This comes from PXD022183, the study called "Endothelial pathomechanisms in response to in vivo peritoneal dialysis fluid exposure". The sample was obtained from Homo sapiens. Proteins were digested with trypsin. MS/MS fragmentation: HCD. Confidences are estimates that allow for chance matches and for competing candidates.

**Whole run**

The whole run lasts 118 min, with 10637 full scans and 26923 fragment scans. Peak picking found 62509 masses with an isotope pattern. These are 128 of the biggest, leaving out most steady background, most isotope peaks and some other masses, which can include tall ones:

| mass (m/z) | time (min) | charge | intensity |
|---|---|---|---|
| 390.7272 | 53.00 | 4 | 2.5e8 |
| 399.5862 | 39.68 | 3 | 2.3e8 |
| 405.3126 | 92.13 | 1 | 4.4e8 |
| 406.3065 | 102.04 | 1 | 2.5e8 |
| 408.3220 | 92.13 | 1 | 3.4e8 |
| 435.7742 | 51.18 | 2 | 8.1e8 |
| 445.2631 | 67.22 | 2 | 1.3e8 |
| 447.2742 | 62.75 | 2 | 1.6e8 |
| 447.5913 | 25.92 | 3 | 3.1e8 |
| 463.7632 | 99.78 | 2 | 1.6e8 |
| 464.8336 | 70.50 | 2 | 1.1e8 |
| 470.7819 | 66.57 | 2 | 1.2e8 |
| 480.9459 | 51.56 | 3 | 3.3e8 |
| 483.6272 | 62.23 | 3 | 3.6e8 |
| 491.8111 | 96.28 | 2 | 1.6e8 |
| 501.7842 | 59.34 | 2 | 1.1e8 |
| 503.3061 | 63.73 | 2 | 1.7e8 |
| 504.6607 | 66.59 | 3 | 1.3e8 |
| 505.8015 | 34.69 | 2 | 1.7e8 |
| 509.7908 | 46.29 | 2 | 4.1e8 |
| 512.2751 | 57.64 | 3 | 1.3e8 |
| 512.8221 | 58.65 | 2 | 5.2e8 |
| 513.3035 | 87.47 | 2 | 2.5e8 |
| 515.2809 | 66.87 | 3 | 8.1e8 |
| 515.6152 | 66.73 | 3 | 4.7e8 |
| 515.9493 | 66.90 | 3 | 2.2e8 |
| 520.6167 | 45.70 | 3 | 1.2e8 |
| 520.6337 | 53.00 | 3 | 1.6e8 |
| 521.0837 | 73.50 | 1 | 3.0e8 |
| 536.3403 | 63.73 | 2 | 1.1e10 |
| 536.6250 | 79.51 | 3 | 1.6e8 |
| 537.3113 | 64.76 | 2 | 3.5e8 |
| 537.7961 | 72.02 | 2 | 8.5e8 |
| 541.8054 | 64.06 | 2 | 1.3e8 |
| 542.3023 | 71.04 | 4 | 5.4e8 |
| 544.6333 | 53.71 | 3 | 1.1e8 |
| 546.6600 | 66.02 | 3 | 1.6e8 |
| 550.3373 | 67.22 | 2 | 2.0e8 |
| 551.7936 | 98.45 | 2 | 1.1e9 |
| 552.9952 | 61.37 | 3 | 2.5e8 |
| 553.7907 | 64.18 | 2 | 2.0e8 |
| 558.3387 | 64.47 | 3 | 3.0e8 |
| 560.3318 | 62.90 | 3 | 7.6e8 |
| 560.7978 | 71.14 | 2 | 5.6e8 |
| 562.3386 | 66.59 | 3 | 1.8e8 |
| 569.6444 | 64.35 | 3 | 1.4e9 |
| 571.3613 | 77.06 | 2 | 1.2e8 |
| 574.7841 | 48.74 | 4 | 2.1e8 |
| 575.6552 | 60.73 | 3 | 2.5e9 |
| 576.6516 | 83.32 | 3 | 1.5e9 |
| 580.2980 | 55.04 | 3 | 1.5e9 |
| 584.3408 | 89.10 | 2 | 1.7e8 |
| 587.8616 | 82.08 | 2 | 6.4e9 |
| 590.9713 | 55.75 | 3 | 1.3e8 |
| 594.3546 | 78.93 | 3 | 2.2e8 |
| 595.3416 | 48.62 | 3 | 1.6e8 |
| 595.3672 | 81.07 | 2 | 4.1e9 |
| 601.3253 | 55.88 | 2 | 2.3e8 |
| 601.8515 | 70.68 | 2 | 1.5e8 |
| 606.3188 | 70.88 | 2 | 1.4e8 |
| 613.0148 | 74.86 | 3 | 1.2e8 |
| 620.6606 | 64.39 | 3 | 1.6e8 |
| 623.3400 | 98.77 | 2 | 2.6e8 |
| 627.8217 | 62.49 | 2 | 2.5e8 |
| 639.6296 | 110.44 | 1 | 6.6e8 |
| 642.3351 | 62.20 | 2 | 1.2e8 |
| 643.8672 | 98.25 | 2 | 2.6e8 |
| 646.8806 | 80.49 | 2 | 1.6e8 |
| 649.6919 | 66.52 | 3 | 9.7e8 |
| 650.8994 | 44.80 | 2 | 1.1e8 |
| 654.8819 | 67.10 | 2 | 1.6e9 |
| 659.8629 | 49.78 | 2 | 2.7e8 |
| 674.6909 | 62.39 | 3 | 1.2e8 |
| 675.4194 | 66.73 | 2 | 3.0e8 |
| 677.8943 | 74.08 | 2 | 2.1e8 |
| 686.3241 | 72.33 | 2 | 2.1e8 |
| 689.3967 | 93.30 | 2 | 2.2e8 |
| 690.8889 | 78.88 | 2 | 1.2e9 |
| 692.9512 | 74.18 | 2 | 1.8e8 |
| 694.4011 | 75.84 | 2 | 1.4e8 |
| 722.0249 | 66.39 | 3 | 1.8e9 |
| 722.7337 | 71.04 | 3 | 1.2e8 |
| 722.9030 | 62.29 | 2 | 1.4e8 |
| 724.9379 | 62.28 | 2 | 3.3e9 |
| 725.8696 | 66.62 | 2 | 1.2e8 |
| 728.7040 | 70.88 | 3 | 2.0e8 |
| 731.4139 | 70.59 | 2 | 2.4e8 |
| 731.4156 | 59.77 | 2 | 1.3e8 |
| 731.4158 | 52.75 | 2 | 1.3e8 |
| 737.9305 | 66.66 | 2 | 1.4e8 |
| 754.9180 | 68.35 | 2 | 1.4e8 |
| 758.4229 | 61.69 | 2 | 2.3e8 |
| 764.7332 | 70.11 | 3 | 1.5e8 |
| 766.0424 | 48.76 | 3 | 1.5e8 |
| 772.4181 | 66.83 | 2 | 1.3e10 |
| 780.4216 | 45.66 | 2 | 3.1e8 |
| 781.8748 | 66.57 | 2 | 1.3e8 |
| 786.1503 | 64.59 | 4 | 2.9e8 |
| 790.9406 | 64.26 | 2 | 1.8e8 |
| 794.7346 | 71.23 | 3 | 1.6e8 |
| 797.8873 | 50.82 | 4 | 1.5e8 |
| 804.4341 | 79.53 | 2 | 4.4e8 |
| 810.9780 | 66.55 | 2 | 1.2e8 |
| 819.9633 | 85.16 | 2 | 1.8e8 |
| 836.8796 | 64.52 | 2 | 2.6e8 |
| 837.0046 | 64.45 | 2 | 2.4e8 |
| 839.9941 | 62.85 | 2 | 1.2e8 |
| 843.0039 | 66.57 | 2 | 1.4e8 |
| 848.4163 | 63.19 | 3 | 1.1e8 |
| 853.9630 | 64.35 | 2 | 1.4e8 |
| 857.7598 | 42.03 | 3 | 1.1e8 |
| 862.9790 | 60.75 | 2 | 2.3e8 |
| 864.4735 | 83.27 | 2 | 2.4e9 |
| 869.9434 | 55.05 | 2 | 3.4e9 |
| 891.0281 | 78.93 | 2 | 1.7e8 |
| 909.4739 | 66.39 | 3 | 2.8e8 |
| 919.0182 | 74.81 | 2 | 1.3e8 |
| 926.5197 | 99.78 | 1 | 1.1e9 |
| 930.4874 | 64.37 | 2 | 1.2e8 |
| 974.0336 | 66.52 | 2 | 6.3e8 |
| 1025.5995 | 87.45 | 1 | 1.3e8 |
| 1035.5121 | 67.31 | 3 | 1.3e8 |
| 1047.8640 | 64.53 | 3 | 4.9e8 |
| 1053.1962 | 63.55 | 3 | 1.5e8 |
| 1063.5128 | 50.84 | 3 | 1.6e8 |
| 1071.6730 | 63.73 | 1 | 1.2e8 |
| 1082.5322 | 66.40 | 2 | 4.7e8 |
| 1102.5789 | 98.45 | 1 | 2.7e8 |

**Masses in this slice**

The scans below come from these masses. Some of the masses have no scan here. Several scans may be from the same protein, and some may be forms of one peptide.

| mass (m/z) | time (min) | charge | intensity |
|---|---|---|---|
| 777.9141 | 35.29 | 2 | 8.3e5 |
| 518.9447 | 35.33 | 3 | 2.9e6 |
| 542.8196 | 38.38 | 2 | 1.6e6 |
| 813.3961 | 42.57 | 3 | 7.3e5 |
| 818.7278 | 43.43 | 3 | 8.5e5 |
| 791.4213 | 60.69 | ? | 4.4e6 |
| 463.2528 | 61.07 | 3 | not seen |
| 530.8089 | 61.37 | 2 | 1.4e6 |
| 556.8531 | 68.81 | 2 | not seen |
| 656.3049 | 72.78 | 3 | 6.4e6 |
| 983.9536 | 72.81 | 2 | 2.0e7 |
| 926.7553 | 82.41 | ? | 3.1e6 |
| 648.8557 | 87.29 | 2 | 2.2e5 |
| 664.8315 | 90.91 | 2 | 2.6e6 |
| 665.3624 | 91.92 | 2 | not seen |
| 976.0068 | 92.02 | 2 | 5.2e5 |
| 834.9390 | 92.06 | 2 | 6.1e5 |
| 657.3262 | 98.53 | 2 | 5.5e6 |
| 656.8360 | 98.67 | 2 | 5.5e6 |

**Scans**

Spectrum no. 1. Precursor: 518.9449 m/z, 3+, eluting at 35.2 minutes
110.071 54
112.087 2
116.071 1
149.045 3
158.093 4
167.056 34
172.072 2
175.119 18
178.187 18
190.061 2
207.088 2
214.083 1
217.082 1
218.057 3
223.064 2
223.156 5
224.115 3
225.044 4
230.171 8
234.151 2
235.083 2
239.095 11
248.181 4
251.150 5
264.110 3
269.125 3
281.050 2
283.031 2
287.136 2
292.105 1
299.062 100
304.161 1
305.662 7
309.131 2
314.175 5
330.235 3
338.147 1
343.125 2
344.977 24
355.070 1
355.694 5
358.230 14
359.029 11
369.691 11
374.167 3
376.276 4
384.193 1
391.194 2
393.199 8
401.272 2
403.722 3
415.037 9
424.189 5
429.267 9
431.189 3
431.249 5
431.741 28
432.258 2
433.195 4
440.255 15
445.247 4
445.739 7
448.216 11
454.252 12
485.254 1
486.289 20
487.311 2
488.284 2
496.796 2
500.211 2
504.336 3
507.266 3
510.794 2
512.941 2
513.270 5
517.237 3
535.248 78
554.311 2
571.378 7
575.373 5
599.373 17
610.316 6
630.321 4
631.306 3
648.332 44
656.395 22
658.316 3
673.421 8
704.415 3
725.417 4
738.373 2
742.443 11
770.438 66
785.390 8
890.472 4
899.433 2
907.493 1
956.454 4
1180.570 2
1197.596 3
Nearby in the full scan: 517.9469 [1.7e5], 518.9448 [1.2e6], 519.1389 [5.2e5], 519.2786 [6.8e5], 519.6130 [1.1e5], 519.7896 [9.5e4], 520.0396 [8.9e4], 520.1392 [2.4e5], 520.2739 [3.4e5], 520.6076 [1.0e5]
ID: [TMT6plex]-QAGLGNHLSGSER 0.99
Annotation: [(110.07, "Imm-H"), (112.09, "Imm-R-NH3"), (158.09, "y1-NH3"), (172.07, "int. GN"), (175.12, "y1"), (217.08, "int. SE"), (223.16, "int. HL-CO"), (230.17, "cleaved tag"), (251.15, "int. HL"), (287.14, "y2-NH3"), (304.16, "y2"), (309.13, "int. GNH"), (330.24, "a1"), (358.23, "b1"), (374.17, "y3-NH3"), (384.19, "y7-H2O^2"), (391.19, "y3"), (393.20, "y7^2"), (401.27, "a2"), (429.27, "b2"), (431.19, "y4-NH3"), (445.25, "b7-H2O^2"), (445.74, "b7-NH3^2"), (448.22, "y4"), (454.25, "b7^2"), (486.29, "b3"), (510.79, "b8^2"), (512.94, "precursor-H2O^3"), (513.27, "precursor-NH3^3"), (517.24, "y5-H2O"), (535.25, "y5"), (554.31, "b9^2"), (571.38, "a4"), (599.37, "b4"), (630.32, "y6-H2O"), (631.31, "y6-NH3"), (648.33, "y6"), (656.40, "b5"), (742.44, "a6"), (770.44, "b6"), (785.39, "y7"), (890.47, "b7-NH3"), (899.43, "y8"), (907.49, "b7"), (956.45, "y9"), (1180.57, "y12-NH3"), (1197.60, "y12")]

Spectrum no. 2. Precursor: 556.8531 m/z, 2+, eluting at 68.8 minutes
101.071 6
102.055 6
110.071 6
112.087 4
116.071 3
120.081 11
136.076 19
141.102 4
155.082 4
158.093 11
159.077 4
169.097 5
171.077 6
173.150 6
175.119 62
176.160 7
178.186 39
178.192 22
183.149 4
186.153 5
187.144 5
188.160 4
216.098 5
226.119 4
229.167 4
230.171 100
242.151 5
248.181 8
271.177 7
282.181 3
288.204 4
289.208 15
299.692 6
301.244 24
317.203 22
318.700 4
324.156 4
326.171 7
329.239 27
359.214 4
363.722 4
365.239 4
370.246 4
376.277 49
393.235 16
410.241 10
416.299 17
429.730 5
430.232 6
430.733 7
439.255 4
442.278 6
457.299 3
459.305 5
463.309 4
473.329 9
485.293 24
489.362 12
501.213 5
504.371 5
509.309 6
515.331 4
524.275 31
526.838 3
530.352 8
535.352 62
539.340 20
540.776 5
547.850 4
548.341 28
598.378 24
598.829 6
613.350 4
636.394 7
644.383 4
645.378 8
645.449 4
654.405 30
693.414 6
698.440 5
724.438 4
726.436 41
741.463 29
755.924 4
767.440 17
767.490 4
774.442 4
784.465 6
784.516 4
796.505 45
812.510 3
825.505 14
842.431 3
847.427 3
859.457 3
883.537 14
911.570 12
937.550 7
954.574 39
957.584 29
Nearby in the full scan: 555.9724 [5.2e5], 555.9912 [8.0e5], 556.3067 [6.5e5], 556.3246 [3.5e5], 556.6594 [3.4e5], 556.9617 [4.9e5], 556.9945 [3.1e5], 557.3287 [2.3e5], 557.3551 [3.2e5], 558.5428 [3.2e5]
ID: [TMT6plex]-SPALQVLR 0.98
Annotation: [(101.07, "Imm-Q"), (112.09, "Imm-R-NH3"), (158.09, "y1-NH3"), (175.12, "y1"), (230.17, "cleaved tag"), (271.18, "y2-NH3"), (282.18, "int. PAL"), (288.20, "y2"), (289.21, "a1"), (317.20, "b1"), (370.25, "y3-NH3"), (410.24, "int. PALQ"), (457.30, "a3"), (485.29, "b3"), (509.31, "int. PALQV"), (515.33, "y4"), (547.85, "precursor-H2O^2"), (548.34, "precursor-NH3^2"), (598.38, "b4"), (698.44, "a5"), (726.44, "b5"), (796.51, "y7"), (825.51, "b6")]

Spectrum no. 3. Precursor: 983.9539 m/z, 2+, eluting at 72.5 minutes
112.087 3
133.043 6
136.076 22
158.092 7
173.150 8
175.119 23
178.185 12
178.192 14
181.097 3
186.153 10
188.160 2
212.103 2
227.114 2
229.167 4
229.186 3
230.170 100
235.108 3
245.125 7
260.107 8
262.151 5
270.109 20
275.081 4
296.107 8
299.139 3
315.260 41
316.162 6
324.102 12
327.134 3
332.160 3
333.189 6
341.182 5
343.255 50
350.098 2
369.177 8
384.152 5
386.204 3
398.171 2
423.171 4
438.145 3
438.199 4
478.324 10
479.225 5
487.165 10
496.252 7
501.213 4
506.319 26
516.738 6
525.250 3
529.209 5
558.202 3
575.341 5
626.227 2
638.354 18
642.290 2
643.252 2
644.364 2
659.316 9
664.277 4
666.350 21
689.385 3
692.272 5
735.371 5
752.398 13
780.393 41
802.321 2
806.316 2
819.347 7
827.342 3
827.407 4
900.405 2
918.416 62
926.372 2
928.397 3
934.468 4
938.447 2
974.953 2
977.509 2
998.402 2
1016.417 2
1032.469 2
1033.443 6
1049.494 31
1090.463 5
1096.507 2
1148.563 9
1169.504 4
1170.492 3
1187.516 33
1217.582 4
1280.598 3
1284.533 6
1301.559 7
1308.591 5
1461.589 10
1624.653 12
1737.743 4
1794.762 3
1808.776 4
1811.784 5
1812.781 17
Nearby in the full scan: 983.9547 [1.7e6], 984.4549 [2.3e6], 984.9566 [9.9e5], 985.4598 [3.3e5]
ID: [TMT6plex]-LYC[Carbamidomethyl]NPGDVC[Carbamidomethyl]YYASR 0.99
Annotation: [(112.09, "Imm-R-NH3"), (133.04, "Imm-C(cam)"), (136.08, "Imm-Y"), (158.09, "y1-NH3"), (175.12, "y1"), (212.10, "int. NP"), (230.17, "cleaved tag"), (235.11, "int. YA"), (245.13, "y2-NH3"), (260.11, "int. VC[Carbamidomethyl]"), (262.15, "y2"), (270.11, "int. PGD"), (275.08, "int. C[Carbamidomethyl]N"), (296.11, "int. YC[Carbamidomethyl]-CO"), (299.14, "int. YY-CO"), (315.26, "a1"), (316.16, "y3-NH3"), (324.10, "int. YC[Carbamidomethyl]"), (327.13, "int. YY"), (333.19, "y3"), (343.26, "b1"), (369.18, "int. PGDV"), (384.15, "int. NPGD"), (398.17, "int. YYA"), (423.17, "int. VC[Carbamidomethyl]Y"), (438.15, "int. YC[Carbamidomethyl]N"), (478.32, "a2"), (479.23, "y4-NH3"), (487.17, "int. C[Carbamidomethyl]YY"), (496.25, "y4"), (506.32, "b2"), (529.21, "int. PGDVC[Carbamidomethyl]"), (558.20, "int. C[Carbamidomethyl]YYA"), (638.35, "a3"), (642.29, "y5-NH3"), (659.32, "y5"), (666.35, "b3"), (692.27, "int. PGDVC[Carbamidomethyl]Y"), (752.40, "a4"), (780.39, "b4"), (802.32, "y6-NH3"), (819.35, "y6"), (900.41, "y7-H2O"), (918.42, "y7"), (934.47, "b6"), (974.95, "precursor-H2O^2"), (1016.42, "y8-NH3"), (1032.47, "b7-NH3"), (1033.44, "y8"), (1049.49, "b7"), (1090.46, "y9"), (1148.56, "b8"), (1169.50, "y10-H2O"), (1170.49, "y10-NH3"), (1187.52, "y10"), (1280.60, "a9"), (1284.53, "y11-NH3"), (1301.56, "y11"), (1308.59, "b9"), (1461.59, "y12"), (1624.65, "y13")]

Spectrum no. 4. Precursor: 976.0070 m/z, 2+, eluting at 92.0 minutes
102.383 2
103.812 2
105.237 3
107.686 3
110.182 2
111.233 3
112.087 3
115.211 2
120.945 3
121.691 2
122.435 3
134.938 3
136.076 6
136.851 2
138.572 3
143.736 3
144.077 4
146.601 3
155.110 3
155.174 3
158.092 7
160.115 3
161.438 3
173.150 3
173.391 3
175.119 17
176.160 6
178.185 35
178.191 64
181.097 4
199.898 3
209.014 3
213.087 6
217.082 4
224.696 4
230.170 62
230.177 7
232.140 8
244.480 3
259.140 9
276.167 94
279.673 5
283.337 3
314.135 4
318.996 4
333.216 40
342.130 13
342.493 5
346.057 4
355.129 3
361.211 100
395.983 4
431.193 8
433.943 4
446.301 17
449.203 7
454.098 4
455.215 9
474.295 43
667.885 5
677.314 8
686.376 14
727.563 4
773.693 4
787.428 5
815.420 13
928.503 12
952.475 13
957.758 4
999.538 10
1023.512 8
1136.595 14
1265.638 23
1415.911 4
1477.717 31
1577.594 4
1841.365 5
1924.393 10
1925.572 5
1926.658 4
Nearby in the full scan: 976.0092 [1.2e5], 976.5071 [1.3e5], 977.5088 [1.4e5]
ID: [TMT6plex]-MIPDELAPTYSLDTR 0.99
Annotation: [(112.09, "Imm-R-NH3"), (136.08, "Imm-Y"), (158.09, "y1-NH3"), (175.12, "y1"), (213.09, "int. PD"), (217.08, "int. DT"), (230.17, "cleaved tag"), (259.14, "y2-NH3"), (276.17, "y2"), (333.22, "a1"), (342.13, "int. PDE"), (361.21, "b1"), (446.30, "a2"), (449.20, "int. PTYS"), (455.22, "int. IPDE"), (474.30, "b2"), (677.31, "int. PTYSLD"), (686.38, "b4"), (787.43, "a5"), (815.42, "b5"), (928.50, "b6"), (952.48, "y8"), (999.54, "b7"), (1023.51, "y9"), (1136.60, "y10"), (1265.64, "y11"), (1477.72, "y13")]

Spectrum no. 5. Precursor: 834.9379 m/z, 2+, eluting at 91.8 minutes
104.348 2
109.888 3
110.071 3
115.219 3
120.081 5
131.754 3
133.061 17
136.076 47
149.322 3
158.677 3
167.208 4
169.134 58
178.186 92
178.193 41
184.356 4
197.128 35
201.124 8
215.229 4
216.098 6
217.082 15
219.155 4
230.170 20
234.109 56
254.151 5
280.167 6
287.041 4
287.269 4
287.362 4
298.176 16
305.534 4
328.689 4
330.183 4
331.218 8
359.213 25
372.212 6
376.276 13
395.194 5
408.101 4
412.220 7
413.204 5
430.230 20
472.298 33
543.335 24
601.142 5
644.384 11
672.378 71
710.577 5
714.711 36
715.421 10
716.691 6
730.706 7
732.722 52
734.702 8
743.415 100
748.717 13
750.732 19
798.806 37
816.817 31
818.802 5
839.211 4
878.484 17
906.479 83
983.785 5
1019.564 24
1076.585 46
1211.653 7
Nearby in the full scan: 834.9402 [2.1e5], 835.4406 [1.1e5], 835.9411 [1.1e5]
ID: [TMT6plex]-EIAEAYLGYPVTN 0.99
Annotation: [(133.06, "y1"), (136.08, "Imm-Y"), (169.13, "int. PV-CO"), (197.13, "int. PV"), (201.12, "int. VT"), (216.10, "y2-H2O"), (217.08, "y2-NH3"), (230.17, "cleaved tag"), (234.11, "y2"), (280.17, "int. PVT-H2O"), (298.18, "int. PVT"), (331.22, "a1"), (359.21, "b1"), (412.22, "y4-H2O"), (413.20, "y4-NH3"), (430.23, "y4"), (472.30, "b2"), (543.34, "b3"), (644.38, "a4"), (672.38, "b4"), (715.42, "a5"), (743.42, "b5"), (878.48, "a6"), (906.48, "b6"), (1019.56, "b7"), (1076.59, "b8")]

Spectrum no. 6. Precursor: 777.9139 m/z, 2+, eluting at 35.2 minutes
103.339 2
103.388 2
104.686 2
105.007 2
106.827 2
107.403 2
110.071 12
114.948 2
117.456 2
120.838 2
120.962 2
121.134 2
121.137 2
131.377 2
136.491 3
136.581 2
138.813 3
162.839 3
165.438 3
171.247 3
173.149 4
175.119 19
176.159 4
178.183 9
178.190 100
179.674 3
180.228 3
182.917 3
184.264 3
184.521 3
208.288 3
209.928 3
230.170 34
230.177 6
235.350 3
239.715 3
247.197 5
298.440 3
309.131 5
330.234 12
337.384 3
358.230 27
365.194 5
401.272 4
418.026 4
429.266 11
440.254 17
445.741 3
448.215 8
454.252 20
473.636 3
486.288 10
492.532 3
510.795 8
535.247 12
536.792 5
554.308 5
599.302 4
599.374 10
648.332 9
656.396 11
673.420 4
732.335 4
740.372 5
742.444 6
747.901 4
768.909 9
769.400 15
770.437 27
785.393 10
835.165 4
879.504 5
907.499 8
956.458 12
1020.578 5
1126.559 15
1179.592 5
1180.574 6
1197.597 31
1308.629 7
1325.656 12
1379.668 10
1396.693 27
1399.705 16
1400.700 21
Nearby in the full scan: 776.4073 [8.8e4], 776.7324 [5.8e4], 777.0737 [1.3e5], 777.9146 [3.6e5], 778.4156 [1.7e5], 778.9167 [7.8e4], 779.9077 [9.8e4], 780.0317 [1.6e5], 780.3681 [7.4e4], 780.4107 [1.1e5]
Same neutral mass as scan 1, in a different charge state and at about the same time. The peaks in common include scan 1's b9^2, y1, y4, y5, y6, y7, y9 and y12.
ID: [TMT6plex]-QAGLGNHLSGSER 0.99
Annotation: [(110.07, "Imm-H"), (175.12, "y1"), (230.17, "cleaved tag"), (309.13, "int. GNH"), (330.23, "a1"), (358.23, "b1"), (365.19, "int. NHL"), (401.27, "a2"), (429.27, "b2"), (445.74, "b7-NH3^2"), (448.22, "y4"), (454.25, "b7^2"), (486.29, "b3"), (510.80, "b8^2"), (535.25, "y5"), (554.31, "b9^2"), (599.30, "y12^2"), (599.37, "b4"), (648.33, "y6"), (656.40, "b5"), (742.44, "a6"), (768.91, "precursor-H2O^2"), (769.40, "precursor-NH3^2"), (770.44, "b6"), (785.39, "y7"), (879.50, "a7"), (907.50, "b7"), (956.46, "y9"), (1020.58, "b8"), (1126.56, "y11"), (1179.59, "y12-H2O"), (1180.57, "y12-NH3"), (1197.60, "y12")]

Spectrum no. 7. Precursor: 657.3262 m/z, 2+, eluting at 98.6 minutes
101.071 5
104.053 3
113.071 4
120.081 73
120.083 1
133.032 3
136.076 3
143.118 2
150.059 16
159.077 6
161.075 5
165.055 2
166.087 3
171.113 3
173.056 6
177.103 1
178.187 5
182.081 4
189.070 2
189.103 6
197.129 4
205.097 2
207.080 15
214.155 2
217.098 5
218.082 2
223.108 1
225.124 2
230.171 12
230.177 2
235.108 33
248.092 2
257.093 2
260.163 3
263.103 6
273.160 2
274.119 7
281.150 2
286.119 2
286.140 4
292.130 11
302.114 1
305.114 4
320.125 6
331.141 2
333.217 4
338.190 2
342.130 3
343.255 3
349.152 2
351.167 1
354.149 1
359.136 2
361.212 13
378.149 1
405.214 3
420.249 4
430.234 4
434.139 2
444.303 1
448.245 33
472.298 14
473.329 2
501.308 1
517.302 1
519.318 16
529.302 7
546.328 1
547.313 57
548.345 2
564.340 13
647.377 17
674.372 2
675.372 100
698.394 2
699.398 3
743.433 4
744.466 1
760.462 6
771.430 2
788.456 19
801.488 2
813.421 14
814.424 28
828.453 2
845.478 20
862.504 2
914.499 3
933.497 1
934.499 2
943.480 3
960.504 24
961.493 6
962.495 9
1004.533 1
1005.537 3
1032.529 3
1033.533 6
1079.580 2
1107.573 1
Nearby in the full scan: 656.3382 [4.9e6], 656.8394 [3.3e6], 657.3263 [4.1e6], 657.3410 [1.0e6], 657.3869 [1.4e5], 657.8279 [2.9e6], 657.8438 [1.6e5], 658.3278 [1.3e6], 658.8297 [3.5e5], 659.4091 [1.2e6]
ID: [TMT6plex]-MSVQLGN[Deamidated]FGM 0.99
Annotation: [(101.07, "Imm-Q"), (104.05, "Imm-M"), (120.08, "Imm-F"), (143.12, "int. LG-CO"), (150.06, "y1"), (171.11, "int. LG"), (173.06, "int. GN[Deamidated]"), (177.10, "int. FG-CO"), (189.07, "y2-H2O"), (205.10, "int. FG"), (207.08, "y2"), (230.17, "cleaved tag"), (235.11, "int. N[Deamidated]F-CO"), (263.10, "int. N[Deamidated]F"), (286.14, "int. LGN[Deamidated]"), (320.13, "int. GN[Deamidated]F"), (333.22, "a1"), (354.15, "y3"), (361.21, "b1"), (420.25, "a2"), (430.23, "b2-H2O"), (448.25, "b2"), (519.32, "a3"), (529.30, "b3-H2O"), (547.31, "b3"), (647.38, "a4"), (675.37, "b4"), (760.46, "a5"), (771.43, "b5-NH3"), (788.46, "b5"), (828.45, "b6-NH3"), (845.48, "b6"), (943.48, "b7-NH3"), (960.50, "b7"), (1079.58, "a8"), (1107.57, "b8")]

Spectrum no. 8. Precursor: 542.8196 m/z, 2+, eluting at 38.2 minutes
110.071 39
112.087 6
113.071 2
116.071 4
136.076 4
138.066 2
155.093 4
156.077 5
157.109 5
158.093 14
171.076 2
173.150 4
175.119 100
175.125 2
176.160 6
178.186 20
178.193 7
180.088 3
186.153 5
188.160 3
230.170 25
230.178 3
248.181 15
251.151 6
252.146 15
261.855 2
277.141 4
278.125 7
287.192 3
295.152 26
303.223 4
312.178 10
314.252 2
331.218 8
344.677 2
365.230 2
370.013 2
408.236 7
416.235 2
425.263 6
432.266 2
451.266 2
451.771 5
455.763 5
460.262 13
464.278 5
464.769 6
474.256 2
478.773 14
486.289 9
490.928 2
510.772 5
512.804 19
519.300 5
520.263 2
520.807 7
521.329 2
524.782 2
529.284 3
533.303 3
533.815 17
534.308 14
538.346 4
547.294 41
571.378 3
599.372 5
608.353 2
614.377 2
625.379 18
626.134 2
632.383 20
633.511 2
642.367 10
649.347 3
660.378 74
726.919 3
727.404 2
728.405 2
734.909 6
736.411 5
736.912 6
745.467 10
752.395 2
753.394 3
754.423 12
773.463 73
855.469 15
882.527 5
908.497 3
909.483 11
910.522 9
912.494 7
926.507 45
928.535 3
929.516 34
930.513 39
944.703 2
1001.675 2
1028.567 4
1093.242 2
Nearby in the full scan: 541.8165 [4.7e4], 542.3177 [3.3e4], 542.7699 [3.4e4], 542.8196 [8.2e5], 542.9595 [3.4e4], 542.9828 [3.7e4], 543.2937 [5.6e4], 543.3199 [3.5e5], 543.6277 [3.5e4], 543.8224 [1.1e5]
ID: [TMT6plex]-TESIIHR 0.99
Annotation: [(110.07, "Imm-H"), (112.09, "Imm-R-NH3"), (157.11, "y1-H2O"), (158.09, "y1-NH3"), (175.12, "y1"), (230.17, "cleaved tag"), (251.15, "int. IH"), (295.15, "y2-NH3"), (303.22, "a1"), (312.18, "y2"), (331.22, "b1"), (408.24, "y3-NH3"), (425.26, "y3"), (432.27, "a2"), (451.27, "int. SIIH"), (455.76, "b6^2"), (460.26, "b2"), (519.30, "a3"), (529.28, "b3-H2O"), (533.82, "precursor-H2O^2"), (534.31, "precursor-NH3^2"), (538.35, "y4"), (547.29, "b3"), (608.35, "y5-NH3"), (625.38, "y5"), (632.38, "a4"), (642.37, "b4-H2O"), (660.38, "b4"), (736.41, "y6-H2O"), (745.47, "a5"), (754.42, "y6"), (773.46, "b5"), (882.53, "a6"), (910.52, "b6")]

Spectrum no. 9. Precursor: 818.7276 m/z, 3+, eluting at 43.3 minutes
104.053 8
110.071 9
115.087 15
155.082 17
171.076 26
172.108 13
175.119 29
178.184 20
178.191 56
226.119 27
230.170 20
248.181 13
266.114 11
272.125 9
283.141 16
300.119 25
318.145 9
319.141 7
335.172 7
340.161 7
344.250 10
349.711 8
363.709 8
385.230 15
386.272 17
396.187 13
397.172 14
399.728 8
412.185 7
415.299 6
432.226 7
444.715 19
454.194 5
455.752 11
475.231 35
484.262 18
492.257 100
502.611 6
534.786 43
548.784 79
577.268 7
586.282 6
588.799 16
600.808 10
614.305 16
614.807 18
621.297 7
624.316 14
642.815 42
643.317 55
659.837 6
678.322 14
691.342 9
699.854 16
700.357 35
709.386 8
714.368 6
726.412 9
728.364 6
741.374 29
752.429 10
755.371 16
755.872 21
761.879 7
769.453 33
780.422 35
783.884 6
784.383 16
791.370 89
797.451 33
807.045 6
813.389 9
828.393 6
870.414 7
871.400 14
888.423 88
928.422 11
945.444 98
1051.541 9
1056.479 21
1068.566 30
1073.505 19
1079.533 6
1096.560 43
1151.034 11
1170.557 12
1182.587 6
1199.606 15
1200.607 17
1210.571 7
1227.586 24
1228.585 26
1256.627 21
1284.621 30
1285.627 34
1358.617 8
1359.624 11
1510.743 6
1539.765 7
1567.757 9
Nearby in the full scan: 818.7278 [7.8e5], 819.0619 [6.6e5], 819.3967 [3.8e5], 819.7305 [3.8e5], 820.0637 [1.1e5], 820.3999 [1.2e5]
ID: [TMT6plex]-RGP[Oxidation]P[Oxidation]GAP[Oxidation]GEMGPQGPP[Oxidation]GEP[Oxidation]GFR 0.70
Annotation: [(104.05, "Imm-M"), (155.08, "int. GP"), (171.08, "int. GP[Oxidation]"), (175.12, "y1"), (226.12, "int. PQ"), (230.17, "cleaved tag"), (283.14, "int. GPQ"), (300.12, "int. P[Oxidation]GE"), (318.15, "int. P[Oxidation]GF"), (340.16, "int. GPQG"), (363.71, "b5^2"), (386.27, "b1"), (396.19, "y7^2"), (397.17, "int. PP[Oxidation]GE"), (412.19, "int. P[Oxidation]GAP[Oxidation]G"), (415.30, "a2"), (444.72, "y8^2"), (455.75, "b7^2"), (475.23, "y4-NH3"), (484.26, "b8^2"), (492.26, "y4"), (548.78, "b9^2"), (577.27, "y11-NH3^2"), (614.31, "b10^2"), (614.81, "b10^2+i"), (621.30, "y5"), (642.82, "b11^2"), (643.32, "b11^2+i"), (678.32, "y6"), (691.34, "b12^2"), (709.39, "b5-NH3"), (726.41, "b5"), (755.37, "b13^2"), (755.87, "b13^2+i"), (769.45, "a6"), (780.42, "b6-NH3"), (783.88, "b14^2"), (791.37, "y7"), (797.45, "b6"), (870.41, "y8-H2O"), (871.40, "y8-NH3"), (888.42, "y8"), (928.42, "y9-NH3"), (945.44, "y9"), (1056.48, "y10-NH3"), (1068.57, "a9"), (1073.51, "y10"), (1079.53, "b9-NH3"), (1096.56, "b9"), (1170.56, "y11"), (1210.57, "b10-NH3"), (1227.59, "precursor^2"), (1256.63, "a11"), (1284.62, "b11"), (1285.63, "b11+i"), (1358.62, "y13"), (1359.62, "y13+i")]

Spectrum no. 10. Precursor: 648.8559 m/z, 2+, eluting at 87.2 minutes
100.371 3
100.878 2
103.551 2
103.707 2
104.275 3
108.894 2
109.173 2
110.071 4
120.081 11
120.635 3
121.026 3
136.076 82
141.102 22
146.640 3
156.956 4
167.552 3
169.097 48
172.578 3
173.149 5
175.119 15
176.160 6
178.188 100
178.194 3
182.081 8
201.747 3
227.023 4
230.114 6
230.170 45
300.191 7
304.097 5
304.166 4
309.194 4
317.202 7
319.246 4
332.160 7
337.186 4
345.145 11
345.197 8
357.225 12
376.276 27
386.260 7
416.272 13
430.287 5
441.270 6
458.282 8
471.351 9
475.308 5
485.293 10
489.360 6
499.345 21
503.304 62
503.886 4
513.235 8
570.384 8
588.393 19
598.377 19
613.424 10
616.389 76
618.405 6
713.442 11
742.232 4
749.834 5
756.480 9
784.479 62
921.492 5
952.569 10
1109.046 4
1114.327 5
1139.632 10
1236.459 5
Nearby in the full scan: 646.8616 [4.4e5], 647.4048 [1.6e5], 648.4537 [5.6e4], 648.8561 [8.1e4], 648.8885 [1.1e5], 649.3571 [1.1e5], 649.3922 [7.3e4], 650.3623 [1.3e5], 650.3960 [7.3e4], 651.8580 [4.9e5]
ID: [TMT6plex]-SVSIPAPAYY 0.99
Annotation: [(136.08, "Imm-Y"), (141.10, "int. PA-CO"), (169.10, "int. PA"), (182.08, "y1"), (230.17, "cleaved tag"), (300.19, "int. VSI"), (317.20, "b1"), (332.16, "int. PAY"), (337.19, "int. PAPA"), (345.15, "y2"), (416.27, "b2"), (475.31, "a3"), (485.29, "b3-H2O"), (503.30, "b3"), (513.24, "y4"), (588.39, "a4"), (598.38, "b4-H2O"), (616.39, "b4"), (713.44, "b5"), (756.48, "a6"), (784.48, "b6"), (952.57, "b8")]

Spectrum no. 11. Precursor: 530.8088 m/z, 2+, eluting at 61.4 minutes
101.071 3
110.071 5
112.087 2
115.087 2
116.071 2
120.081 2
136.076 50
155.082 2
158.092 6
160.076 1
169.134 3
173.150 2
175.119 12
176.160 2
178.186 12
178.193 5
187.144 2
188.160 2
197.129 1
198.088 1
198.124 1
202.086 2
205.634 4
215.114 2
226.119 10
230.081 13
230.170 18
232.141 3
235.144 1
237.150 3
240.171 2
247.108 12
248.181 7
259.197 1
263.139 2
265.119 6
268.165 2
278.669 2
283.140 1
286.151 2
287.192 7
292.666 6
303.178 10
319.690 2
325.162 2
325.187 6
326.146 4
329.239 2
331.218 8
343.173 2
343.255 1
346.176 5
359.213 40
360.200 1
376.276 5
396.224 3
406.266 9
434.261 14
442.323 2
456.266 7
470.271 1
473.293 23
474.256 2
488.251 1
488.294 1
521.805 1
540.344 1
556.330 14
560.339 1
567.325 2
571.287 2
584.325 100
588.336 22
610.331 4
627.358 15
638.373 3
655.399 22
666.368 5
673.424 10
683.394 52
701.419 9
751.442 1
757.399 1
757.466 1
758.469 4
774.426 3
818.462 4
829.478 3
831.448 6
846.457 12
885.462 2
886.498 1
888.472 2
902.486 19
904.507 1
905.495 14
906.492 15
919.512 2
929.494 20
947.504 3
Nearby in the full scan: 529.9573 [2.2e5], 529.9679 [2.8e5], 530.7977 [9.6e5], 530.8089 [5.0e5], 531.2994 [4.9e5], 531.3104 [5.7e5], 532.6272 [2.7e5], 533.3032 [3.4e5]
ID: [TMT6plex]-GFPGLQGR 0.95
Annotation: [(101.07, "Imm-Q"), (112.09, "Imm-R-NH3"), (120.08, "Imm-F"), (158.09, "y1-NH3"), (175.12, "y1"), (215.11, "y2-NH3"), (230.17, "cleaved tag"), (232.14, "y2"), (259.20, "a1"), (287.19, "b1"), (343.17, "y3-NH3"), (360.20, "y3"), (406.27, "a2"), (434.26, "b2"), (521.81, "precursor-H2O^2"), (560.34, "a4"), (588.34, "b4"), (610.33, "y6-NH3"), (627.36, "y6"), (673.42, "a5"), (701.42, "b5"), (757.40, "y7-NH3"), (774.43, "y7"), (829.48, "b6"), (886.50, "b7")]

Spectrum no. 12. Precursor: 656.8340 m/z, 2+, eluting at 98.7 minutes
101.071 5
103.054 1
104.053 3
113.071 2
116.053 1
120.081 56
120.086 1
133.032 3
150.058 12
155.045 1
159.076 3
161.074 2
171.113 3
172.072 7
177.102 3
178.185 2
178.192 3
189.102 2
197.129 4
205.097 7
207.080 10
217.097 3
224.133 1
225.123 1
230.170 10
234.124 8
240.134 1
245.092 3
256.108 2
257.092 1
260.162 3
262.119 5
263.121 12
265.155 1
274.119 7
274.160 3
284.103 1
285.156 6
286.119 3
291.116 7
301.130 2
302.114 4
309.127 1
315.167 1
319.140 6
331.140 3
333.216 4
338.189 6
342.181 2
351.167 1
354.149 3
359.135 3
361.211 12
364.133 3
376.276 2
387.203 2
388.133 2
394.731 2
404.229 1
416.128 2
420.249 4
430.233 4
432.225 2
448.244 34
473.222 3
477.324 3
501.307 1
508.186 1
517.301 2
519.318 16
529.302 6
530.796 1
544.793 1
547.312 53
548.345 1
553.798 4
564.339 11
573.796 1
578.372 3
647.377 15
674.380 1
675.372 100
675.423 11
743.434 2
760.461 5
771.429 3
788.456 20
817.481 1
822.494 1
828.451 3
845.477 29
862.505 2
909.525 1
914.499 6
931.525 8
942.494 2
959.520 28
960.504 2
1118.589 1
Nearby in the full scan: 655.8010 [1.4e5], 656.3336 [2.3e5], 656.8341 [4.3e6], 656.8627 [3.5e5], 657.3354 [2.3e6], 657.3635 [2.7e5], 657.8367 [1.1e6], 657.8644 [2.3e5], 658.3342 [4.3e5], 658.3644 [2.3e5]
Against scan 7, the neutral mass is about 0.98 Da lighter. Shared peaks include scan 7's b2, b3, b4, b5, b6, y1, y2 and y3. Shifted by that mass: that scan's b7 to 959.52.
ID: [TMT6plex]-MSVQLGNFGM 0.99
Annotation: [(101.07, "Imm-Q"), (104.05, "Imm-M"), (120.08, "Imm-F"), (150.06, "y1"), (171.11, "int. LG"), (172.07, "int. GN"), (177.10, "int. FG-CO"), (205.10, "int. FG"), (207.08, "y2"), (230.17, "cleaved tag"), (234.12, "int. NF-CO"), (262.12, "int. NF"), (285.16, "int. LGN"), (315.17, "int. SVQ"), (319.14, "int. GNF"), (333.22, "a1"), (354.15, "y3"), (361.21, "b1"), (420.25, "a2"), (430.23, "b2-H2O"), (432.23, "int. LGNF"), (448.24, "b2"), (508.19, "y5-NH3"), (519.32, "a3"), (529.30, "b3-H2O"), (547.31, "b3"), (647.38, "a4"), (675.37, "b4"), (760.46, "a5"), (771.43, "b5-NH3"), (788.46, "b5"), (817.48, "a6"), (828.45, "b6-NH3"), (845.48, "b6"), (931.53, "a7"), (942.49, "b7-NH3"), (959.52, "b7")]

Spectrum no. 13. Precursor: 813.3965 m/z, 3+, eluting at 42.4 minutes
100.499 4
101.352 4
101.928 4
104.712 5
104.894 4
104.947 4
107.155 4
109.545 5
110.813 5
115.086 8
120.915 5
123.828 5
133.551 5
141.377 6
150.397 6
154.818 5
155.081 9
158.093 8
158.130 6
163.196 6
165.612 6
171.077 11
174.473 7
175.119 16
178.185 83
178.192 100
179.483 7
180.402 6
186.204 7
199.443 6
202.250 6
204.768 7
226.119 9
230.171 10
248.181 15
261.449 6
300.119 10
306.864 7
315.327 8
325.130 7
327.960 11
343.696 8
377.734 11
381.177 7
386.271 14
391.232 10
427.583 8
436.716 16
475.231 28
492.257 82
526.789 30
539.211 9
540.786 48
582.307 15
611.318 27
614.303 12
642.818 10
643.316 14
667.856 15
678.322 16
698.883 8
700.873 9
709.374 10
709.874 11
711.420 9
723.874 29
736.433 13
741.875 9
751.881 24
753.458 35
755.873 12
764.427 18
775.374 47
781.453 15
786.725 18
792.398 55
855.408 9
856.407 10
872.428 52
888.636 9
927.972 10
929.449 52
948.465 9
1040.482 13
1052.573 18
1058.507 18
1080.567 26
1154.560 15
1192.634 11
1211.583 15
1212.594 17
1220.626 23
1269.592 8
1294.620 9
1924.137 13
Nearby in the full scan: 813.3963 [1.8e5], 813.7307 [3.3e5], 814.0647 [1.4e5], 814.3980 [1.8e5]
ID: [TMT6plex]-RGPP[Oxidation]GAP[Oxidation]GEM[Oxidation]GPQGPPGEP[Oxidation]GFR 0.70
Annotation: [(158.09, "y1-NH3"), (175.12, "y1"), (230.17, "cleaved tag"), (300.12, "int. P[Oxidation]GE"), (381.18, "int. PPGE"), (386.27, "b1"), (391.23, "b6^2"), (436.72, "y8^2"), (475.23, "y4-NH3"), (492.26, "y4"), (540.79, "b9^2"), (614.30, "b10^2"), (642.82, "b11^2"), (643.32, "b11^2+i"), (678.32, "y6"), (753.46, "a6"), (764.43, "b6-NH3"), (775.37, "y7"), (781.45, "b6"), (855.41, "y8-NH3"), (872.43, "y8"), (929.45, "y9"), (1040.48, "y10-NH3"), (1052.57, "a9"), (1080.57, "b9"), (1154.56, "y11"), (1211.58, "y12"), (1212.59, "y12+i"), (1220.63, "b11-CH4SO"), (1294.62, "y13-CH4SO")]

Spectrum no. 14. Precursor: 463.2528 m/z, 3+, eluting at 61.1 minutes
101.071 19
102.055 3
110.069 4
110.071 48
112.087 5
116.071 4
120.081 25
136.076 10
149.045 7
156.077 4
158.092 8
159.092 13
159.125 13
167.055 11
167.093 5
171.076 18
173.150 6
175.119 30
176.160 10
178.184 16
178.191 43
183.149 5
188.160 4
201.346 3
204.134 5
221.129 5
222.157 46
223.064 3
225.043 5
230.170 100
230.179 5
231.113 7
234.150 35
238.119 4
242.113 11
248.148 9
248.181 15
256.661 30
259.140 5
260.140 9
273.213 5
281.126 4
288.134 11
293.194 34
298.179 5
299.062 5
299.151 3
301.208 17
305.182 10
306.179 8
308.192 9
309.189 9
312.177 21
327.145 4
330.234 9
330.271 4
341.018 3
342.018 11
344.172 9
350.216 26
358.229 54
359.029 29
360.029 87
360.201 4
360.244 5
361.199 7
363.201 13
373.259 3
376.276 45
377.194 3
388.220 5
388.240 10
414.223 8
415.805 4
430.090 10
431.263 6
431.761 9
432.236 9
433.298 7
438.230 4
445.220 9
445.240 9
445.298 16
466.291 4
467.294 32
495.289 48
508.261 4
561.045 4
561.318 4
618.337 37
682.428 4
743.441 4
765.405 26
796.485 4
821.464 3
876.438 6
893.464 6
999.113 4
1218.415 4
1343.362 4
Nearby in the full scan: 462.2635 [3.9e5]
ID: [TMT6plex]-AGHQFGVTWR 0.99
Annotation: [(101.07, "Imm-Q"), (110.07, "Imm-H"), (112.09, "Imm-R-NH3"), (120.08, "Imm-F"), (158.09, "y1-NH3"), (159.09, "Imm-W"), (175.12, "y1"), (230.17, "cleaved tag"), (248.15, "b3^2"), (273.21, "a1"), (301.21, "b1"), (312.18, "b4^2"), (330.23, "a2"), (344.17, "y2-NH3"), (358.23, "b2"), (361.20, "y2"), (414.22, "b6^2"), (438.23, "y7-H2O^2"), (445.22, "y3-NH3"), (467.29, "a3"), (495.29, "b3"), (561.32, "y4"), (618.34, "y5"), (765.41, "y6"), (876.44, "y7-NH3"), (893.46, "y7")]

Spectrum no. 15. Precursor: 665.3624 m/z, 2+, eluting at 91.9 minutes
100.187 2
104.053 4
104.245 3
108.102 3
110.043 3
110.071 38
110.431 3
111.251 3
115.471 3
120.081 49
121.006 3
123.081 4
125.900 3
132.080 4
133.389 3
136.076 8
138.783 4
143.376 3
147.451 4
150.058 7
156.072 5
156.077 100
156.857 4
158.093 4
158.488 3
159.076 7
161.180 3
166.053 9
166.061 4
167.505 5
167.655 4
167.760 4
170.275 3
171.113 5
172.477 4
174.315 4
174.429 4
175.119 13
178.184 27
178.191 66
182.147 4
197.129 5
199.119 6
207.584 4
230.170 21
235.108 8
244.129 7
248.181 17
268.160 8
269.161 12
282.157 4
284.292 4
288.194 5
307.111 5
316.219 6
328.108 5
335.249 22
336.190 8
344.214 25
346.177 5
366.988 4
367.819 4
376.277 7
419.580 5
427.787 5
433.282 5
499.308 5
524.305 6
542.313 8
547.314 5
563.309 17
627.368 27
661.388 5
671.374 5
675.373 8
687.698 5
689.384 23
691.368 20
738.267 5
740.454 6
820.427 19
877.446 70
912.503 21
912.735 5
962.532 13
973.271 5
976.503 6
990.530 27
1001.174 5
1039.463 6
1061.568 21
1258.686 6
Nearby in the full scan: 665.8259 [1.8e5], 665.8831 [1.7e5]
ID: [TMT6plex]-NPTFMGLALH 0.99
Annotation: [(104.05, "Imm-M"), (110.07, "Imm-H"), (120.08, "Imm-F"), (156.08, "y1"), (171.11, "int. GL"), (230.17, "cleaved tag"), (269.16, "y2"), (316.22, "a1"), (344.21, "b1"), (346.18, "int. PTF"), (524.31, "b3-H2O"), (542.31, "b3"), (661.39, "a4"), (671.37, "b4-H2O"), (689.38, "b4"), (820.43, "b5"), (877.45, "b6"), (962.53, "a7"), (990.53, "b7"), (1061.57, "b8")]

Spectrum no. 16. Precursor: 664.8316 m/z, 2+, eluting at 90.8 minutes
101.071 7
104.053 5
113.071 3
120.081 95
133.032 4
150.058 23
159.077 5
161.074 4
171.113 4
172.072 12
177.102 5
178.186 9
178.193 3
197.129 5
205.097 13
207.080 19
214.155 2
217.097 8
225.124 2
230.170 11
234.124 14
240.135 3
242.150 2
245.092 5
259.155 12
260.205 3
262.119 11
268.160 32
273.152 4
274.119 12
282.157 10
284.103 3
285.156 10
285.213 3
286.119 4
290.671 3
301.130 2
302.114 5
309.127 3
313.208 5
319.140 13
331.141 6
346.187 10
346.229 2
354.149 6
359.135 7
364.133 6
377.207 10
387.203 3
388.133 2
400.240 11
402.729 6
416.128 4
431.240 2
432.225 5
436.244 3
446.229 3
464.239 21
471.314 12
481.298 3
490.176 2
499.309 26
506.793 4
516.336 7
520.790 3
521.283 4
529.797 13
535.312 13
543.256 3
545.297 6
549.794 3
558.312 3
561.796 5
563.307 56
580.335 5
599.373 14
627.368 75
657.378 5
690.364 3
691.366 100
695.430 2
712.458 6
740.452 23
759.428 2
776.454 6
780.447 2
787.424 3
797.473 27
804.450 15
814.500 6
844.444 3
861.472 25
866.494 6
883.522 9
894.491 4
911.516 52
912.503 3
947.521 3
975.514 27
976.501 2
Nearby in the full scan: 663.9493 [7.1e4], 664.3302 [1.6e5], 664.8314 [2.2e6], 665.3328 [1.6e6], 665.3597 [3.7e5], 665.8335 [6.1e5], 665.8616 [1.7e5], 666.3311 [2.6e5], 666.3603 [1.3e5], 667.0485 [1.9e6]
Relative to scan 12, this peptide measures about 16.00 Da heavier. Shared peaks include that scan's y1, y2 and y3. Shifted by that mass: scan 12's b1 to 377.21, b2 to 464.24, b3 to 563.31, b4 to 691.37, b5 to 804.45.
ID: [TMT6plex]-M[Oxidation]SVQLGNFGM 0.99
Annotation: [(101.07, "Imm-Q"), (104.05, "Imm-M"), (120.08, "Imm-F"), (150.06, "y1"), (207.08, "y2"), (230.17, "cleaved tag"), (285.16, "int. LGN"), (319.14, "int. GNF"), (354.15, "y3"), (377.21, "b1"), (400.24, "b2-CH4SO"), (432.23, "int. LGNF"), (436.24, "a2"), (446.23, "b2-H2O"), (464.24, "b2"), (499.31, "b3-CH4SO"), (535.31, "a3"), (545.30, "b3-H2O"), (563.31, "b3"), (627.37, "b4-CH4SO"), (691.37, "b4"), (740.45, "b5-CH4SO"), (776.45, "a5"), (787.42, "b5-NH3"), (797.47, "b6-CH4SO"), (804.45, "b5"), (844.44, "b6-NH3"), (861.47, "b6"), (911.52, "b7-CH4SO"), (947.52, "a7"), (975.51, "b7")]

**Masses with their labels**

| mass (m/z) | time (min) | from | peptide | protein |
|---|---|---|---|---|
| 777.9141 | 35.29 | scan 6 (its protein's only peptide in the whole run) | [TMT6plex]-QAGLGNHLSGSER | TGFBI (rests on one peptide) |
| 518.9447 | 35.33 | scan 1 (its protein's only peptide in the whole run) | [TMT6plex]-QAGLGNHLSGSER | TGFBI (rests on one peptide) |
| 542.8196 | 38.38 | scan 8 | [TMT6plex]-TESIIHR | SERPINF1 |
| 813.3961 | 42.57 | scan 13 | [TMT6plex]-RGPP[Oxidation]GAP[Oxidation]GEM[Oxidation]GPQGPPGEP[Oxidation]GFR (uncertain) | COL4A2, if the peptide is right |
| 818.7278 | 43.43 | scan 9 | [TMT6plex]-RGP[Oxidation]P[Oxidation]GAP[Oxidation]GEMGPQGPP[Oxidation]GEP[Oxidation]GFR (uncertain) | COL4A2, if the peptide is right |
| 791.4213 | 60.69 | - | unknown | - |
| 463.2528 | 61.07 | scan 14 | [TMT6plex]-AGHQFGVTWR | PTCD3 |
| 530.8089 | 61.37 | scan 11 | [TMT6plex]-GFPGLQGR | COL4A2 (or a close relative) |
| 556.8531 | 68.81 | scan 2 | [TMT6plex]-SPALQVLR | PTCD3 |
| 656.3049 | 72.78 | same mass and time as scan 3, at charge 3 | [TMT6plex]-LYC[Carbamidomethyl]NPGDVC[Carbamidomethyl]YYASR | COL4A2 |
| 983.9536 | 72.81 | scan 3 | [TMT6plex]-LYC[Carbamidomethyl]NPGDVC[Carbamidomethyl]YYASR | COL4A2 |
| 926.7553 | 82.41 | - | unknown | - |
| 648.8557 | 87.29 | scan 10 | [TMT6plex]-SVSIPAPAYY | AGO2 (or a close relative) |
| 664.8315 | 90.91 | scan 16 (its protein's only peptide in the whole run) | [TMT6plex]-M[Oxidation]SVQLGNFGM | ASPN (rests on one peptide) |
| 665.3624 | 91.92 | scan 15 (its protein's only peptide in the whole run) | [TMT6plex]-NPTFMGLALH | AP2A2 (rests on one peptide) |
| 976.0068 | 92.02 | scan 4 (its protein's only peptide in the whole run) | [TMT6plex]-MIPDELAPTYSLDTR | EML2 (rests on one peptide) |
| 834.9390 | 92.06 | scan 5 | [TMT6plex]-EIAEAYLGYPVTN | HSPA1A |
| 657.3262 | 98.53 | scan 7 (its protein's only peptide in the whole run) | [TMT6plex]-MSVQLGN[Deamidated]FGM | ASPN (rests on one peptide) |
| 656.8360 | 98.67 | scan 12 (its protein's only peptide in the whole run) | [TMT6plex]-MSVQLGNFGM | ASPN (rests on one peptide) |

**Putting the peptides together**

- Scans 2 and 14: 2 peptides of Small ribosomal subunit protein mS39 (PTCD3, Q96EY7). These scans cover residues 230-239 and 351-358 of its 689 residues.
- Scans 3 and 11: 2 peptides of Collagen alpha-2(IV) chain (COL4A2, P08572). These scans cover residues 79-86 and 1547-1560 of its 1712 residues. 1 of the peptides could also come from a close relative. Scans 9 and 13 may belong here too.